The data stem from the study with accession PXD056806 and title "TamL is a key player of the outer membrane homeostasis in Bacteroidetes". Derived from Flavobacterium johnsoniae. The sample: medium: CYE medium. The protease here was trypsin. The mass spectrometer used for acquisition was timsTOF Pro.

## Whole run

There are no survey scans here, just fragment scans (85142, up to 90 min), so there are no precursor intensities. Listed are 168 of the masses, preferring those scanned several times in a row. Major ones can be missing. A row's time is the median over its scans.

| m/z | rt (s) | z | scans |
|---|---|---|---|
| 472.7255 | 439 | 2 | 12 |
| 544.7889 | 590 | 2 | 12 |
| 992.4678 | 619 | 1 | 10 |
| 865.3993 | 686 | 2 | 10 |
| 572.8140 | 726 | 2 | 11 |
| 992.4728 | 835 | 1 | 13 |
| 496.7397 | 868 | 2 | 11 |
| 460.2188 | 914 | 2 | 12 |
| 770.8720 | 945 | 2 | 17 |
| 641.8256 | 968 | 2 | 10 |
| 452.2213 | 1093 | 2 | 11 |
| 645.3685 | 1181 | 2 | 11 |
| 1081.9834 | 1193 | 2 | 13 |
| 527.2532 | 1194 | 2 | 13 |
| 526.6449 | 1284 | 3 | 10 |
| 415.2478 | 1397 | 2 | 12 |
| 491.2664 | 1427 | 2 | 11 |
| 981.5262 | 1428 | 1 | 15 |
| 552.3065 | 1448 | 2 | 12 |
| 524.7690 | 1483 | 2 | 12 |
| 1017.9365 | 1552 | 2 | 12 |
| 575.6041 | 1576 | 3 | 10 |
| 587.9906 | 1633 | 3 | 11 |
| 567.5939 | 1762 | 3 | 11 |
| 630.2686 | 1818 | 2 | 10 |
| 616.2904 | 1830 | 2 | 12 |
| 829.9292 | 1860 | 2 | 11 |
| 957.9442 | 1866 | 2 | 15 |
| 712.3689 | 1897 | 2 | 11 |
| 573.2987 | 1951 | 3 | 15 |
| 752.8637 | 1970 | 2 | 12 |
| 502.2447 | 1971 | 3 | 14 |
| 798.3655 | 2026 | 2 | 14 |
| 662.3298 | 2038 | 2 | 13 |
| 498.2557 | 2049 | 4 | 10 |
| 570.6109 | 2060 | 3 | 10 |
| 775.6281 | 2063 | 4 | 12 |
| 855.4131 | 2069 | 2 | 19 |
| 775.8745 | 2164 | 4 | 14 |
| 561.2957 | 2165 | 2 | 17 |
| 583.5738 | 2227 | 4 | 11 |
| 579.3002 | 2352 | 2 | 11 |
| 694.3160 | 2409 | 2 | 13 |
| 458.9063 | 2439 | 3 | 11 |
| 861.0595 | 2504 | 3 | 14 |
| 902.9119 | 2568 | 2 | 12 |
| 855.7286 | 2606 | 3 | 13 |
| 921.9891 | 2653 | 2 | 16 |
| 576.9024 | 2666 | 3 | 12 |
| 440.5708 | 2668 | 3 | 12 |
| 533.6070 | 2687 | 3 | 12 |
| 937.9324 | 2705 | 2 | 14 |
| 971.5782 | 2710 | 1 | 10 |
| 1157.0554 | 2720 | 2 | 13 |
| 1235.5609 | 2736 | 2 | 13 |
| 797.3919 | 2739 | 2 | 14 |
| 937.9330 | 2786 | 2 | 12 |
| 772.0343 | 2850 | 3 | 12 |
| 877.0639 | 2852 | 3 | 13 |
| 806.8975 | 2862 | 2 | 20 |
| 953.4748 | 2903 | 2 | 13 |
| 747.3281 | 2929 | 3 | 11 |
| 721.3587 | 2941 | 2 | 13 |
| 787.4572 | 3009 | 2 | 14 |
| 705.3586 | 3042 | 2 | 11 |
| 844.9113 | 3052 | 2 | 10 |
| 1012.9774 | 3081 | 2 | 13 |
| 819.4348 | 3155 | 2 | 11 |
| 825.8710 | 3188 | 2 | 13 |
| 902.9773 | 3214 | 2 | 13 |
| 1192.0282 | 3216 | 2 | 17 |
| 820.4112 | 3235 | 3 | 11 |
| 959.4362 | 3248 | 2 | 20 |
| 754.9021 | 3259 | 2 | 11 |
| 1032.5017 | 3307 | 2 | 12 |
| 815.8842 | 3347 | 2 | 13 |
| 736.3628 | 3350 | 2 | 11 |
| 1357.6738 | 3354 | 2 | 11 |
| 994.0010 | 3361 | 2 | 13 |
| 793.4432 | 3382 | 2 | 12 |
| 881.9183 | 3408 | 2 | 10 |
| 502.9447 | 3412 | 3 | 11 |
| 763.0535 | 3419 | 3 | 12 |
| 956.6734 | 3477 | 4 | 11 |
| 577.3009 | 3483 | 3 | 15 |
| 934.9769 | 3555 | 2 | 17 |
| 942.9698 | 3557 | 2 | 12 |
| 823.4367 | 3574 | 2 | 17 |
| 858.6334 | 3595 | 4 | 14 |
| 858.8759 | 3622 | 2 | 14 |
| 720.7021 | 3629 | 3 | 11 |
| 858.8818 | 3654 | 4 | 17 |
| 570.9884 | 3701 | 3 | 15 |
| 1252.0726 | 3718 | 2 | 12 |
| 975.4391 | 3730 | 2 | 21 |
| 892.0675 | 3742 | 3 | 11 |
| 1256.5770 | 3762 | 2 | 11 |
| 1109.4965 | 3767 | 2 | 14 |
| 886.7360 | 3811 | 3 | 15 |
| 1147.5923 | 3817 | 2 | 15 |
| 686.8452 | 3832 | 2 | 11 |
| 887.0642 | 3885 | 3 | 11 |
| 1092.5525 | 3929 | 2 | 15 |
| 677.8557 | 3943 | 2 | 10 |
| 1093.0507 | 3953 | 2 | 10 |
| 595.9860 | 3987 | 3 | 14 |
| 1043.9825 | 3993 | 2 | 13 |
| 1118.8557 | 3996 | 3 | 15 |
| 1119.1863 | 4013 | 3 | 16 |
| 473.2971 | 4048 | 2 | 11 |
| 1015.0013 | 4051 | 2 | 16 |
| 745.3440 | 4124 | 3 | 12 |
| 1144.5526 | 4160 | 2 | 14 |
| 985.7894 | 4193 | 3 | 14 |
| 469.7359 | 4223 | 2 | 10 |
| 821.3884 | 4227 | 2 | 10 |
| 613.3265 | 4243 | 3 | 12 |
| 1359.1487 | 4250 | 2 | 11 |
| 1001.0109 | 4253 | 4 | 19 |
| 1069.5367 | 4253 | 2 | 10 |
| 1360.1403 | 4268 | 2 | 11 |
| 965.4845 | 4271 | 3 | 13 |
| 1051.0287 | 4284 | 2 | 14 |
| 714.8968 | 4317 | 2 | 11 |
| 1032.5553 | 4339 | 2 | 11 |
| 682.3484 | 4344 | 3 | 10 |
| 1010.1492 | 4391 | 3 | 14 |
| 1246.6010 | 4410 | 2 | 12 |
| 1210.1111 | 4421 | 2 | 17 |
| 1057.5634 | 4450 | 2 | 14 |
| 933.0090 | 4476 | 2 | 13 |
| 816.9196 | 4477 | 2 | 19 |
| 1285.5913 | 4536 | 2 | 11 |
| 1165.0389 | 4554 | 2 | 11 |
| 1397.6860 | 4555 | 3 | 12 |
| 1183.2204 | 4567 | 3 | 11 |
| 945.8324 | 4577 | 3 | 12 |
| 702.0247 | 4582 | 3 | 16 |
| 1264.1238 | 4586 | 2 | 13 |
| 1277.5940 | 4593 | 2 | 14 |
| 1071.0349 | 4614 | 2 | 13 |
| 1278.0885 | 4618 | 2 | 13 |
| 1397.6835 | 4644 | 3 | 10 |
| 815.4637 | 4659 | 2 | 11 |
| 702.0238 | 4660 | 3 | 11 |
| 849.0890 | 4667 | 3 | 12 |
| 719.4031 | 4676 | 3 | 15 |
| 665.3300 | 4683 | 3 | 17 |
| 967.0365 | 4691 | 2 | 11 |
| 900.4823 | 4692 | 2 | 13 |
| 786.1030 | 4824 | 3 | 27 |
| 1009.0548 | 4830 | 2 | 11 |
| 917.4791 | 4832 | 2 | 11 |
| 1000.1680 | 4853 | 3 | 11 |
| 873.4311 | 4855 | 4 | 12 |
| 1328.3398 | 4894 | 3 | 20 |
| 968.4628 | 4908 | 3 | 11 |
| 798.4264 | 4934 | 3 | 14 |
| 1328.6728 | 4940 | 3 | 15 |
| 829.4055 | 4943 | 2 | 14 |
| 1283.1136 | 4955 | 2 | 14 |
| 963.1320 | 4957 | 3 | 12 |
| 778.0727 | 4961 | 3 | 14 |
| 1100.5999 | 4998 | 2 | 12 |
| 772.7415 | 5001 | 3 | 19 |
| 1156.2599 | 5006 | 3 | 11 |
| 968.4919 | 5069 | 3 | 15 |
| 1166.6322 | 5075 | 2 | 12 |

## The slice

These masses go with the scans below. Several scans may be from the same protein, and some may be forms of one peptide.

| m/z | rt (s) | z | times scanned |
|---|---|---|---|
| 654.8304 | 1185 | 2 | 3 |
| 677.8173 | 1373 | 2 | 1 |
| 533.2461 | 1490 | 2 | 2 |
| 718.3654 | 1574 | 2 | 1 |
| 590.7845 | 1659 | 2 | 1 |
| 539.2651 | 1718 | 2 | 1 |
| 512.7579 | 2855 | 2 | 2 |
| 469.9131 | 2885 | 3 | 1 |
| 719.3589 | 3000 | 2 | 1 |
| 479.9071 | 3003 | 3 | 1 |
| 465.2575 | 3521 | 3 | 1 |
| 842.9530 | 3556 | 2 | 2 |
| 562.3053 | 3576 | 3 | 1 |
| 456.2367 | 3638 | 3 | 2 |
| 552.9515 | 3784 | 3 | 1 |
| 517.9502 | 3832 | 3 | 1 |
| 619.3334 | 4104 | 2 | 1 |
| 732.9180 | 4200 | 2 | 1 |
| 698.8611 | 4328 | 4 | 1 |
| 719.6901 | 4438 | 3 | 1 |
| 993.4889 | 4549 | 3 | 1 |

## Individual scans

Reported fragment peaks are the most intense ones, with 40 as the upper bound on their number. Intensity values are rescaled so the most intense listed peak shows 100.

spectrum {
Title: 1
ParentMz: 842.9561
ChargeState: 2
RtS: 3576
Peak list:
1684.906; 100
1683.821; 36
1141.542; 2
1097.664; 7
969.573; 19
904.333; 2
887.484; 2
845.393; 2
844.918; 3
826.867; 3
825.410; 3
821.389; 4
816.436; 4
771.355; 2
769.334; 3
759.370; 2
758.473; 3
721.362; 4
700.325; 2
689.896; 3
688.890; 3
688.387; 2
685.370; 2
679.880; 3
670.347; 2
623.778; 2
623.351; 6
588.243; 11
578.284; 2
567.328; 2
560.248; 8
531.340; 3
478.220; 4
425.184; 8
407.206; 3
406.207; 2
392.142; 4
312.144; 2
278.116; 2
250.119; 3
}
Marked peaks:
y(5) 531.340
y(7) +NI 758.473
y(9) +PN 969.573
y(10) +K 1097.664
b(3) +FYN 425.184
b(4) +Y 588.243
a(4) 560.248
parent 1684.906
Candidates: {"FYNYKPNNIALSLK": "probable"}

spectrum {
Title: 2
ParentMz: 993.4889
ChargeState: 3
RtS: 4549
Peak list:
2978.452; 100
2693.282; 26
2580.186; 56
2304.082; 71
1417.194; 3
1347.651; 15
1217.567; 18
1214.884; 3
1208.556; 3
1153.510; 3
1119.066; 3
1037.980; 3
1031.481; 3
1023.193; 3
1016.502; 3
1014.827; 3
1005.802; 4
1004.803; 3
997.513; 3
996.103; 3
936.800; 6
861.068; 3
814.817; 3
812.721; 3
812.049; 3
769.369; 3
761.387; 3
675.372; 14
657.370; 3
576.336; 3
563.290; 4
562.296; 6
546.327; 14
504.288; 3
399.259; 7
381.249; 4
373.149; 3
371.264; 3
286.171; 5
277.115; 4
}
Marked peaks:
y(12)²⁺ 761.387
y(19) 2304.082
y(21) +FE 2580.186
y(22) +I 2693.282
b(3) +TAI 286.171
b(4) +I 399.259
b(5) +F 546.327
b(6) +E 675.372
y(4)-H2O 562.296
y(4)-NH3 563.290
y(17)-H2O²⁺ 1037.980
y(20)-NH3²⁺ 1208.556
b(4)-H2O 381.249
a(4) 371.264
parent 2978.452
Candidates: {"TAIIFEPNEPSEEALHITYNELYER": "uncertain"}

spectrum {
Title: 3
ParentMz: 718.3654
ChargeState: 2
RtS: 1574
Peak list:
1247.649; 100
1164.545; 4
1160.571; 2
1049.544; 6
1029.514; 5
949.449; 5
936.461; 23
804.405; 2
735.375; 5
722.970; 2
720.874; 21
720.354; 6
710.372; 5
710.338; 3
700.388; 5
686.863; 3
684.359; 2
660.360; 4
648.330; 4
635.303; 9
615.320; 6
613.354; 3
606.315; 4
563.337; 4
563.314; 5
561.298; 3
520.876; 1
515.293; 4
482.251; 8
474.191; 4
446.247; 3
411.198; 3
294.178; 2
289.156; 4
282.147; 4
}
Marked peaks:
y(6) 635.303
y(9) +TTV 936.461
y(10) +I 1049.544
y(12) +PT 1247.649
b(12) 1160.571
y(12)-H2O²⁺ 615.320
b(7)-H2O 684.359
internal-PTITTV 613.354
Candidates: {"STPTITTVSQSGEK": "probable"}

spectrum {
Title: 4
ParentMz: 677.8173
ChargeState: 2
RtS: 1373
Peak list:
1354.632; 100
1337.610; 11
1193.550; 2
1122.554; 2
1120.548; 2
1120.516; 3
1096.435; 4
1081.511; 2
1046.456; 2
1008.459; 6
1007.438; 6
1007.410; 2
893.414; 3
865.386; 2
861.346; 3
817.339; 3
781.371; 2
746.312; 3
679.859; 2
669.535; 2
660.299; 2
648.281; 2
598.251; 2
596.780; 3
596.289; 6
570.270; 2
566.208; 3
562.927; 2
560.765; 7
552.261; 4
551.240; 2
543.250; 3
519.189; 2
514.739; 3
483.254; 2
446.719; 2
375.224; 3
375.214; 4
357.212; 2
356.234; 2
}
Marked peaks:
y(3) +DLK 375.224
y(7)²⁺ 446.719
y(8) +D 1007.438
y(9) +L 1120.516
y(9)²⁺ 560.765
y(10)²⁺ +A 596.289
b(7) 865.386
y(3)-H2O 357.212
y(9)-NH3²⁺ 552.261
parent 1354.632
Candidates: {"YALDNC[Carbamidomethyl]KDDLK": "secure"}

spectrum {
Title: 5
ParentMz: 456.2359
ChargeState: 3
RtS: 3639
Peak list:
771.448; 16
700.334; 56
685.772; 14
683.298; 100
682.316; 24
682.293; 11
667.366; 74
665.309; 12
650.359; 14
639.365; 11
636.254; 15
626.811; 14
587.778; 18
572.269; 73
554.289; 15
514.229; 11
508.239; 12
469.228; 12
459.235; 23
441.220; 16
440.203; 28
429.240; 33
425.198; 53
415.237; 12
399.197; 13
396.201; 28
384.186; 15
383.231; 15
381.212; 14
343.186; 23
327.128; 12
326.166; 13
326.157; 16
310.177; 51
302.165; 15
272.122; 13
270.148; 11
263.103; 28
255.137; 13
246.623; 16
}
Marked peaks:
y(2) +YK 310.177
y(3) +D 425.198
y(4) +F 572.269
y(5) +Q 700.334
b(2) +WR 343.186
b(4) +NP 554.289
b(5) +L 667.366
y(5)-H2O 682.316
y(5)-NH3 683.298
b(2)-NH3 326.157
b(3)-NH3 440.203
a(3) 429.240
internal-FD 263.103
Candidates: {"WRNPLQFDYK": "secure"}

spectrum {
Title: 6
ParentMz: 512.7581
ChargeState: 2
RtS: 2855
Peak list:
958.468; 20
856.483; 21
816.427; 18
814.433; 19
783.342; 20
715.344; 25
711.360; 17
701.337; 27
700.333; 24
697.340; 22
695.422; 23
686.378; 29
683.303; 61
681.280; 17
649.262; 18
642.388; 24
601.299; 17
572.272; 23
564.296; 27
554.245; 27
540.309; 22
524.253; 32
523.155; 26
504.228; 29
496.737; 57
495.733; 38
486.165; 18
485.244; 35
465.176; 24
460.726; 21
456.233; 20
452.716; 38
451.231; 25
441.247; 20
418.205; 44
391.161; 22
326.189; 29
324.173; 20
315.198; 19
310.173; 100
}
Against scan 5, the neutral mass is about 342.18 Da lighter. Recurring here: scan 5's y(2), y(4) and y(5).
Marked peaks:
y(2) +YK 310.173
y(4) +FD 572.272
y(5) +Q 700.333
b(6) 715.344
y(5)-NH3 683.303
b(6)-H2O 697.340
internal-QFD 391.161
internal-PLQFD 601.299
Candidates: {"NPLQFDYK": "probable"}

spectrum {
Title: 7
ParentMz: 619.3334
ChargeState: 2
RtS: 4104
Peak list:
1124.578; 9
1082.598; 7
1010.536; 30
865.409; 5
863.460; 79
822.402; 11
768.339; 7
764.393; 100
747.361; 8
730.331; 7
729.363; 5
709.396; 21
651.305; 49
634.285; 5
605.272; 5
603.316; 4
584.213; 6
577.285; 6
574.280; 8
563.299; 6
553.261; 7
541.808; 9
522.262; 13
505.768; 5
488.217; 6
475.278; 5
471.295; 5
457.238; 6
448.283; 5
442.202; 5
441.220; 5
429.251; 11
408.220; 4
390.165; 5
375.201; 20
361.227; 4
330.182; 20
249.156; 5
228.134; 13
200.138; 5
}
Marked peaks:
y(3) +NFK 408.220
y(4) +N 522.262
y(5) +E 651.305
y(6) +L 764.393
y(7) +V 863.460
y(8) +F 1010.536
y(8)²⁺ 505.768
y(9) +N 1124.578
b(2) +LN 228.134
b(3) +F 375.201
y(5)-NH3 634.285
y(6)-NH3 747.361
b(4)-NH3 457.238
a(2) 200.138
Candidates: {"LNFVLENNFK": "secure"}

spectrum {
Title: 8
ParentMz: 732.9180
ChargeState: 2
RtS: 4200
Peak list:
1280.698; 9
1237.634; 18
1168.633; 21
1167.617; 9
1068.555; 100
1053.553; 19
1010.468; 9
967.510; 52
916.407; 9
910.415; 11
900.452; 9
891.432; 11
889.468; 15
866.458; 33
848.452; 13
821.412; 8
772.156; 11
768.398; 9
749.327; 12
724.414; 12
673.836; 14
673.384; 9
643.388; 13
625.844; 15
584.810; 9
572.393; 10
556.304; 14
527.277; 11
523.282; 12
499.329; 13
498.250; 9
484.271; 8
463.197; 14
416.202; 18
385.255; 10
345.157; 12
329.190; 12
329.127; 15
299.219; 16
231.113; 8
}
Marked peaks:
y(8) 866.458
y(9) +T 967.510
y(10) +T 1068.555
y(11) +V 1167.617
y(12) +L 1280.698
y(8)-H2O 848.452
parent-NH3²⁺ 724.414
Candidates: {"IALVTTVDYVSVGK": "probable"}

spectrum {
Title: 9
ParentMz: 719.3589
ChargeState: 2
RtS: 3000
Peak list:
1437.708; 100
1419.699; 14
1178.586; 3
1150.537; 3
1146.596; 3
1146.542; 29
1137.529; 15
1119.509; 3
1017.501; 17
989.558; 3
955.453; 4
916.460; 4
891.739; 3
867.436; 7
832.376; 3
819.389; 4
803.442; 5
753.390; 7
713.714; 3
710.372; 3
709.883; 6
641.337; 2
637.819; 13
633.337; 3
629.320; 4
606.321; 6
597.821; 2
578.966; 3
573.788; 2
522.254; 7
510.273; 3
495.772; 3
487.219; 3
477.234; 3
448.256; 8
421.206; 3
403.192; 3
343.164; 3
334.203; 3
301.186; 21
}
Marked peaks:
y(3) +PGK 301.186
y(4) +F 448.256
y(6) +SA 606.321
y(7) +F 753.390
y(8) +Y 916.460
y(9) +T 1017.501
y(10) +E 1146.542
y(11)²⁺ +K 637.819
b(3) +YKE 421.206
b(4) +T 522.254
b(6) +YF 832.376
b(9) +SAF 1137.529
b(3)-H2O 403.192
b(8)-NH3²⁺ 487.219
b(9)-H2O 1119.509
parent 1437.708
Candidates: {"YKETYFSAFPGK": "secure"}

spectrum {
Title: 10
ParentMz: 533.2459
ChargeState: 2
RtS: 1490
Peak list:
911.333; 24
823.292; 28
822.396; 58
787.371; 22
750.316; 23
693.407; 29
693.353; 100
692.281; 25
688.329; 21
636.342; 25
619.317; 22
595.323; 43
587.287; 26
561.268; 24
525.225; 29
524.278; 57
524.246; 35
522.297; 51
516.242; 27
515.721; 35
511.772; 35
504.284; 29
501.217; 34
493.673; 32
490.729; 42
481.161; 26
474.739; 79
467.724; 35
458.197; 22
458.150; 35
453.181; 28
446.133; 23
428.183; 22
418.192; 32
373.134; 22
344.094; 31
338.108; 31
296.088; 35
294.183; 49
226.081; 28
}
Marked peaks:
y(2) +FK 294.183
y(4) +ID 522.297
y(5) +N 636.342
y(6) +G 693.353
y(7) +E 822.396
b(3) +NEE 373.134
y(4)-H2O 504.284
y(5)-NH3 619.317
b(2)-H2O 226.081
parent-H2O²⁺ 524.246
Candidates: {"NEEGNIDFK": "secure"}

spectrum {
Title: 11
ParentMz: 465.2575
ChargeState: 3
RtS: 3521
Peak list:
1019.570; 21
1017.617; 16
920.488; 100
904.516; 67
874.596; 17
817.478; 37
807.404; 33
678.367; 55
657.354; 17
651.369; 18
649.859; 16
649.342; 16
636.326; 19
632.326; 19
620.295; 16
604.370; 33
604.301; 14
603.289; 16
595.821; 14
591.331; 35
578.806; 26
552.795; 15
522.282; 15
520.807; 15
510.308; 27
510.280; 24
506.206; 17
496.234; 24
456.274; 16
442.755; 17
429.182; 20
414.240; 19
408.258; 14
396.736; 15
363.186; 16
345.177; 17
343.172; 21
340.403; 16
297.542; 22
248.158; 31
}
Against scan 7, this peptide measures about 156.10 Da heavier. Moved by the same mass: scan 7's y(4) to 678.367 (y(5) here), y(5) to 807.404 (y(6) here), y(6) to 920.488 (y(7) here), y(7) to 1019.570 (y(8) here).
Marked peaks:
y(5) 678.367
y(6) +E 807.404
y(7) +L 920.488
y(8) +V 1019.570
y(8)²⁺ 510.280
y(10)-NH3²⁺ 632.326
Candidates: {"LNFVLENNFKR": "probable"}

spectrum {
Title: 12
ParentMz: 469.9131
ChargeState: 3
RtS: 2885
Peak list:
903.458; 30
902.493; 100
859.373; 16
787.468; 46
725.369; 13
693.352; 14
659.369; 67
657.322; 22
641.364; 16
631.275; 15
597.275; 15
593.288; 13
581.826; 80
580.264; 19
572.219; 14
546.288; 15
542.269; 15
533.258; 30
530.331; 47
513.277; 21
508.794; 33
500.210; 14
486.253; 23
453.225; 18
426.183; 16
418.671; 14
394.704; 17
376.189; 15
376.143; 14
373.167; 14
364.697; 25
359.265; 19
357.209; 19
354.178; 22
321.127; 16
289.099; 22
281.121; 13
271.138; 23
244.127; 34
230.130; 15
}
Marked peaks:
y(3) +VIK 359.265
y(5) +GN 530.331
y(6) +E 659.369
y(7) +K 787.468
y(8) +D 902.493
y(10)²⁺ +FL 581.826
y(6)-H2O 641.364
internal-GNV 271.138
internal-LDKE 486.253
Candidates: {"NMFLDKEGNVIK": "secure"}

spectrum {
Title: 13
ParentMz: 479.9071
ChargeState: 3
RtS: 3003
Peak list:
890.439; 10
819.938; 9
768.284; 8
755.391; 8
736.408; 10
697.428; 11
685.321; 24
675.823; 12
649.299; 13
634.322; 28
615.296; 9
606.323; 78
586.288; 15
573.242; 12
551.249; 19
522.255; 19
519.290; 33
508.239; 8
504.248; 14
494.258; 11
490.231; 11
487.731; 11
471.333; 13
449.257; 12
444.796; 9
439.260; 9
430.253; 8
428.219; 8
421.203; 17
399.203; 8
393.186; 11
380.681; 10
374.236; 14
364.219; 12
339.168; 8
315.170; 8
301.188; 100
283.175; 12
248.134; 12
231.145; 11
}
The same neutral mass as scan 9, in a different charge state and at about the same time. Recurring here: scan 9's b(3), b(4), y(3) and y(6).
Marked peaks:
y(3) +PGK 301.188
y(5) +AF 519.290
y(6) +S 606.323
b(3) +YKE 421.203
b(4) +T 522.255
b(5) +Y 685.321
y(3)-H2O 283.175
b(4)-H2O 504.248
a(4) 494.258
Candidates: {"YKETYFSAFPGK": "secure"}

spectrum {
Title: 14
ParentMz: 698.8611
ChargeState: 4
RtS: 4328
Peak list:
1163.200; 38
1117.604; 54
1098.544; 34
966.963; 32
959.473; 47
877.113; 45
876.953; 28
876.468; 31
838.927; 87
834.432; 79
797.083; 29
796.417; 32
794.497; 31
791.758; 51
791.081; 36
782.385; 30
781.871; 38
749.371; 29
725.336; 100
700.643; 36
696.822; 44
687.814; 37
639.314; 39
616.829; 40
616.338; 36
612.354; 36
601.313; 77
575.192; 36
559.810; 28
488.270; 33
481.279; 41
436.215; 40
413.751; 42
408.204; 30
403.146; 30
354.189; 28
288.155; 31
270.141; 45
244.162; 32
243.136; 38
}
Marked peaks:
y(2) +PK 244.162
y(11)²⁺ 639.314
y(12)²⁺ +D 696.822
y(13)²⁺ +G 725.336
y(14)²⁺ +L 781.871
y(21)³⁺ 796.417
y(23)³⁺ +EI 877.113
b(9) 1117.604
b(17)²⁺ 959.473
y(12)-H2O²⁺ 687.814
internal-SDAE 403.146
Candidates: {"YEIQVNKLEILGDSDAEKFPMQPK": "probable"}

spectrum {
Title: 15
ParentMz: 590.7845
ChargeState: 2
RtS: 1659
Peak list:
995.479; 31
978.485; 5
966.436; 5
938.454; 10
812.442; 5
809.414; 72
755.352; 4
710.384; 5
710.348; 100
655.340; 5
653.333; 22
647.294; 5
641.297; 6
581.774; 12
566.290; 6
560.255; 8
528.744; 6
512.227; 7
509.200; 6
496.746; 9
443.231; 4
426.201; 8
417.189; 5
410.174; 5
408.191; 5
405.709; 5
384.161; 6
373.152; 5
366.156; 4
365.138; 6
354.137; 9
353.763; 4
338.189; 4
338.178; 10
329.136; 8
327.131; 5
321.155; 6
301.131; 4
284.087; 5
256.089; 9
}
Marked peaks:
y(2) +YR 338.178
y(4) +LD 566.290
y(5) +S 653.333
y(6) +G 710.348
y(7) +V 809.414
y(8) +E 938.454
y(9) +G 995.479
y(2)-NH3 321.155
b(4)-H2O 354.137
parent-H2O²⁺ 581.774
Candidates: {"ANGEVGSLDYR": "secure"}

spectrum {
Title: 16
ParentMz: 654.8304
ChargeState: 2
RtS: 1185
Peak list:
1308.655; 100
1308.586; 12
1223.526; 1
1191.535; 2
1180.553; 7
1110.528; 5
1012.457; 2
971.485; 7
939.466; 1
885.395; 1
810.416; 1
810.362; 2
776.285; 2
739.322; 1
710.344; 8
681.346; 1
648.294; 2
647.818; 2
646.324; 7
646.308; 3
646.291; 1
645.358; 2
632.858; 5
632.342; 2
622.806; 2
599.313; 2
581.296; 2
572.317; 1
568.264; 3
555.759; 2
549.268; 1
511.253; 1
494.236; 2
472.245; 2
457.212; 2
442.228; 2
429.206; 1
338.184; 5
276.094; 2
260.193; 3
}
Marked peaks:
y(2) +YR 338.184
y(6) 710.344
y(11) 1180.553
b(6) 599.313
b(10) 971.485
y(4)-NH3 549.268
b(6)-H2O 581.296
parent-NH3²⁺ 646.324
parent 1308.655
Candidates: {"KANGEVGSLDYR": "probable"}

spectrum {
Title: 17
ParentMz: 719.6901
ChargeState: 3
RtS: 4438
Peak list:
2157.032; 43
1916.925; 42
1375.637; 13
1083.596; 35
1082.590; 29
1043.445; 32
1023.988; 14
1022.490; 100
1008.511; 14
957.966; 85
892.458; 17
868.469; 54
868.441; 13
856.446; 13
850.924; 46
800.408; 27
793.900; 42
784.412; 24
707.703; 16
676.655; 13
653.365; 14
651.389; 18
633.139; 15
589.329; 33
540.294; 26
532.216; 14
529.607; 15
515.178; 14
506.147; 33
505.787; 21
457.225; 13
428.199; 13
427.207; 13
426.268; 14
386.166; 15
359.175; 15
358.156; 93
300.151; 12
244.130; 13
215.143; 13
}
Marked peaks:
y(3) +HDR 427.207
y(4) +L 540.294
y(5) +L 653.365
y(7) +SQ 868.469
y(9) +TI 1082.590
y(14)²⁺ 850.924
y(16)²⁺ +DV 957.966
y(17)²⁺ +E 1022.490
b(3) +IED 358.156
b(4) +V 457.225
y(10)-H2O²⁺ 589.329
y(13)-H2O²⁺ 784.412
a(2) 215.143
y(9)+i 1083.596
Candidates: {"IEDVDTC[Carbamidomethyl]EITISQLLHDR": "secure"}

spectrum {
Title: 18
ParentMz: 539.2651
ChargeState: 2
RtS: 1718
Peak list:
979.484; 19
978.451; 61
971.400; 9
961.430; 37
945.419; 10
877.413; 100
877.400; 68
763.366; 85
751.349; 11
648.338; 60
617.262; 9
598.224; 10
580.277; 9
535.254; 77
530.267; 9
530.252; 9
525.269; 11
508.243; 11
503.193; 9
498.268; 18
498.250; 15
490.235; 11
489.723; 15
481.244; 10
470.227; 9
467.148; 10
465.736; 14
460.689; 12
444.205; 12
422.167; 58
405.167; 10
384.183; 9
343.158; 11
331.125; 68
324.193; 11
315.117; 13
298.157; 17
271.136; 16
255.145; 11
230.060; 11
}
Marked peaks:
y(3) +C[Carbamidomethyl]DK 422.167
y(4) +L 535.254
y(5) +I 648.338
y(6) +D 763.366
y(7) +N 877.413
y(8) +T 978.451
y(8)²⁺ 489.723
y(8)-NH3 961.430
b(5)-H2O 525.269
parent-H2O²⁺ 530.267
internal-TND 331.125
internal-NDI 343.158
internal-TNDI 444.205
Candidates: {"VTNDILC[Carbamidomethyl]DK": "secure"}

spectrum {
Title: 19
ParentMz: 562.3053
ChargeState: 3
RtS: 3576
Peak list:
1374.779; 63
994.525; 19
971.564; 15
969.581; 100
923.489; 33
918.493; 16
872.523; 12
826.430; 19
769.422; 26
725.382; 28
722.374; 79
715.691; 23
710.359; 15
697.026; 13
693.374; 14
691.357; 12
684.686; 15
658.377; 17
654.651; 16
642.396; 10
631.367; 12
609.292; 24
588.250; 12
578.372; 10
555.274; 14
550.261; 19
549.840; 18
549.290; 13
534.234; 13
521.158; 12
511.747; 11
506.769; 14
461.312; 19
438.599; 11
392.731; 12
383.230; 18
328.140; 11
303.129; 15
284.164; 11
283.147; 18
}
Marked peaks:
y(8) 872.523
y(9) +P 969.581
y(12) +NYK 1374.779
y(13)²⁺ +Y 769.422
b(4) 588.250
a(2) 283.147
Candidates: {"FYNYKPNNIALSLK": "probable"}

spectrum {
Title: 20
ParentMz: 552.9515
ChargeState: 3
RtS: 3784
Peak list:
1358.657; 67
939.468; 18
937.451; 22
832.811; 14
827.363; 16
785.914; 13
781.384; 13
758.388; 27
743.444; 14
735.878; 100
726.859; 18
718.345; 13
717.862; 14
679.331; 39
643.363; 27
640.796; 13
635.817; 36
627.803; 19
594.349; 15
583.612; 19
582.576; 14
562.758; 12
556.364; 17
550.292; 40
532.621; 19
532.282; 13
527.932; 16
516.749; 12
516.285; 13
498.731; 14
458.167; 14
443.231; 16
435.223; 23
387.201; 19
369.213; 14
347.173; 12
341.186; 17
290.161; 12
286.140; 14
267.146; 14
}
Marked peaks:
y(7) 937.451
y(10)²⁺ +YAV 635.817
y(11)²⁺ +S 679.331
y(12)²⁺ +L 735.878
b(5) 550.292
b(11)²⁺ 627.803
y(12)-H2O²⁺ 726.859
b(4)-H2O 369.213
b(5)-H2O 532.282
internal-LSYA 435.223
Candidates: {"SVLSYAVHSYFQQK": "probable"}

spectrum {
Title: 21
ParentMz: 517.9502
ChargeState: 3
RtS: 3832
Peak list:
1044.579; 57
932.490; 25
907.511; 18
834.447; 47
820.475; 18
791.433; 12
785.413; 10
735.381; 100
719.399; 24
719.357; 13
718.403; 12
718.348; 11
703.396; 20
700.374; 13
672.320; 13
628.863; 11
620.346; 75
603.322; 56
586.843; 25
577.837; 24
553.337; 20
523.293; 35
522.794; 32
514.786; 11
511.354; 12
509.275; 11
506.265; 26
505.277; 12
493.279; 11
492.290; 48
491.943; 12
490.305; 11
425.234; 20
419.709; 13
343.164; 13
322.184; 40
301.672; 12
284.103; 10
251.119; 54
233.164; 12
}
Marked peaks:
y(2) +FR 322.184
y(4) +GI 492.290
y(5) +Q 620.346
y(6) +D 735.381
y(7) +V 834.447
y(9) +PL 1044.579
y(9)²⁺ 522.794
y(10)²⁺ +K 586.843
b(6) 718.403
b(8) +VD 932.490
y(5)-NH3 603.322
y(6)-NH3 718.348
y(10)-H2O²⁺ 577.837
y(11)-NH3²⁺ 628.863
b(6)-H2O 700.374
a(2) 251.119
y(9)²⁺+i 523.293
Candidates: {"FMTKPLVDQGIFR": "secure"}

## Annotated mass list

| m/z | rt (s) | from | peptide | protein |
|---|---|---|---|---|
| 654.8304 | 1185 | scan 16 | KANGEVGSLDYR | Glutathione hydrolase proenzyme (A5FBB1) |
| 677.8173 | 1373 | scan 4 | YALDNC[Carbamidomethyl]KDDLK | asnC |
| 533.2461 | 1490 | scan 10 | NEEGNIDFK | asnC |
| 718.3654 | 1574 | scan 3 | STPTITTVSQSGEK | Transcriptional regulator, LacI family (A0A1M6QQ19) |
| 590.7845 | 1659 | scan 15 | ANGEVGSLDYR | Glutathione hydrolase proenzyme (A5FBB1) |
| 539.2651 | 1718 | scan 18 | VTNDILC[Carbamidomethyl]DK | Transcriptional regulator, LacI family (A0A1M6QQ19) |
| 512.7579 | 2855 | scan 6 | NPLQFDYK | Glutathione hydrolase proenzyme (A5FBB1) |
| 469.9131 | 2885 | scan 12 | NMFLDKEGNVIK | Glutathione hydrolase proenzyme (A5FBB1) |
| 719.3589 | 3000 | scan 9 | YKETYFSAFPGK | Acetate--CoA ligase (A5FFY2) |
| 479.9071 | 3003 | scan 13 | YKETYFSAFPGK | Acetate--CoA ligase (A5FFY2) |
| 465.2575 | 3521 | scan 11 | LNFVLENNFKR | asnC |
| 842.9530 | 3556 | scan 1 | FYNYKPNNIALSLK | Transcriptional regulator, LacI family (A0A1M6QQ19) |
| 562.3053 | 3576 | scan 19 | FYNYKPNNIALSLK | Transcriptional regulator, LacI family (A0A1M6QQ19) |
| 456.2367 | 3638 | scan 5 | WRNPLQFDYK | Glutathione hydrolase proenzyme (A5FBB1) |
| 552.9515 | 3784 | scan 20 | SVLSYAVHSYFQQK | asnC |
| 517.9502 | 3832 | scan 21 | FMTKPLVDQGIFR | ABC-type nitrate/sulfonate/bicarbonate transport system, substrate-binding protein (A0A1M6TME9) |
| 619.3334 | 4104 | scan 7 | LNFVLENNFK | asnC |
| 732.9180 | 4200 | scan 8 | IALVTTVDYVSVGK | Transcriptional regulator, LacI family (A0A1M6QQ19) |
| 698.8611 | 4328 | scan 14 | YEIQVNKLEILGDSDAEKFPMQPK | asnC |
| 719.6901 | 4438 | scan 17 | IEDVDTC[Carbamidomethyl]EITISQLLHDR | Transcriptional regulator, LacI family (A0A1M6QQ19) |
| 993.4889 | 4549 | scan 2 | TAIIFEPNEPSEEALHITYNELYER (uncertain) | Acetate--CoA ligase (A5FFY2), if the peptide is right |

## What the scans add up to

- Scans 1, 3, 8, 17, 18 and 19: 5 peptides of Transcriptional regulator, LacI family (SAMN05444388_101541, A0A1M6QQ19). These scans cover residues 45-58, 155-163, 187-200, 225-242 and 287-300 of its 343 residues.
- Scans 4, 7, 10, 11, 14 and 20: 6 peptides of Asparagine--tRNA ligase (asnC, A5FME6). These scans cover residues 84-107, 135-148, 183-191, 269-279 and 306-316 of its 481 residues.
- Scans 5, 6, 12, 15 and 16: 5 peptides of Glutathione hydrolase proenzyme (Fjoh_4506, A5FBB1). These scans cover residues 85-96, 106-117 and 252-261 of its 560 residues.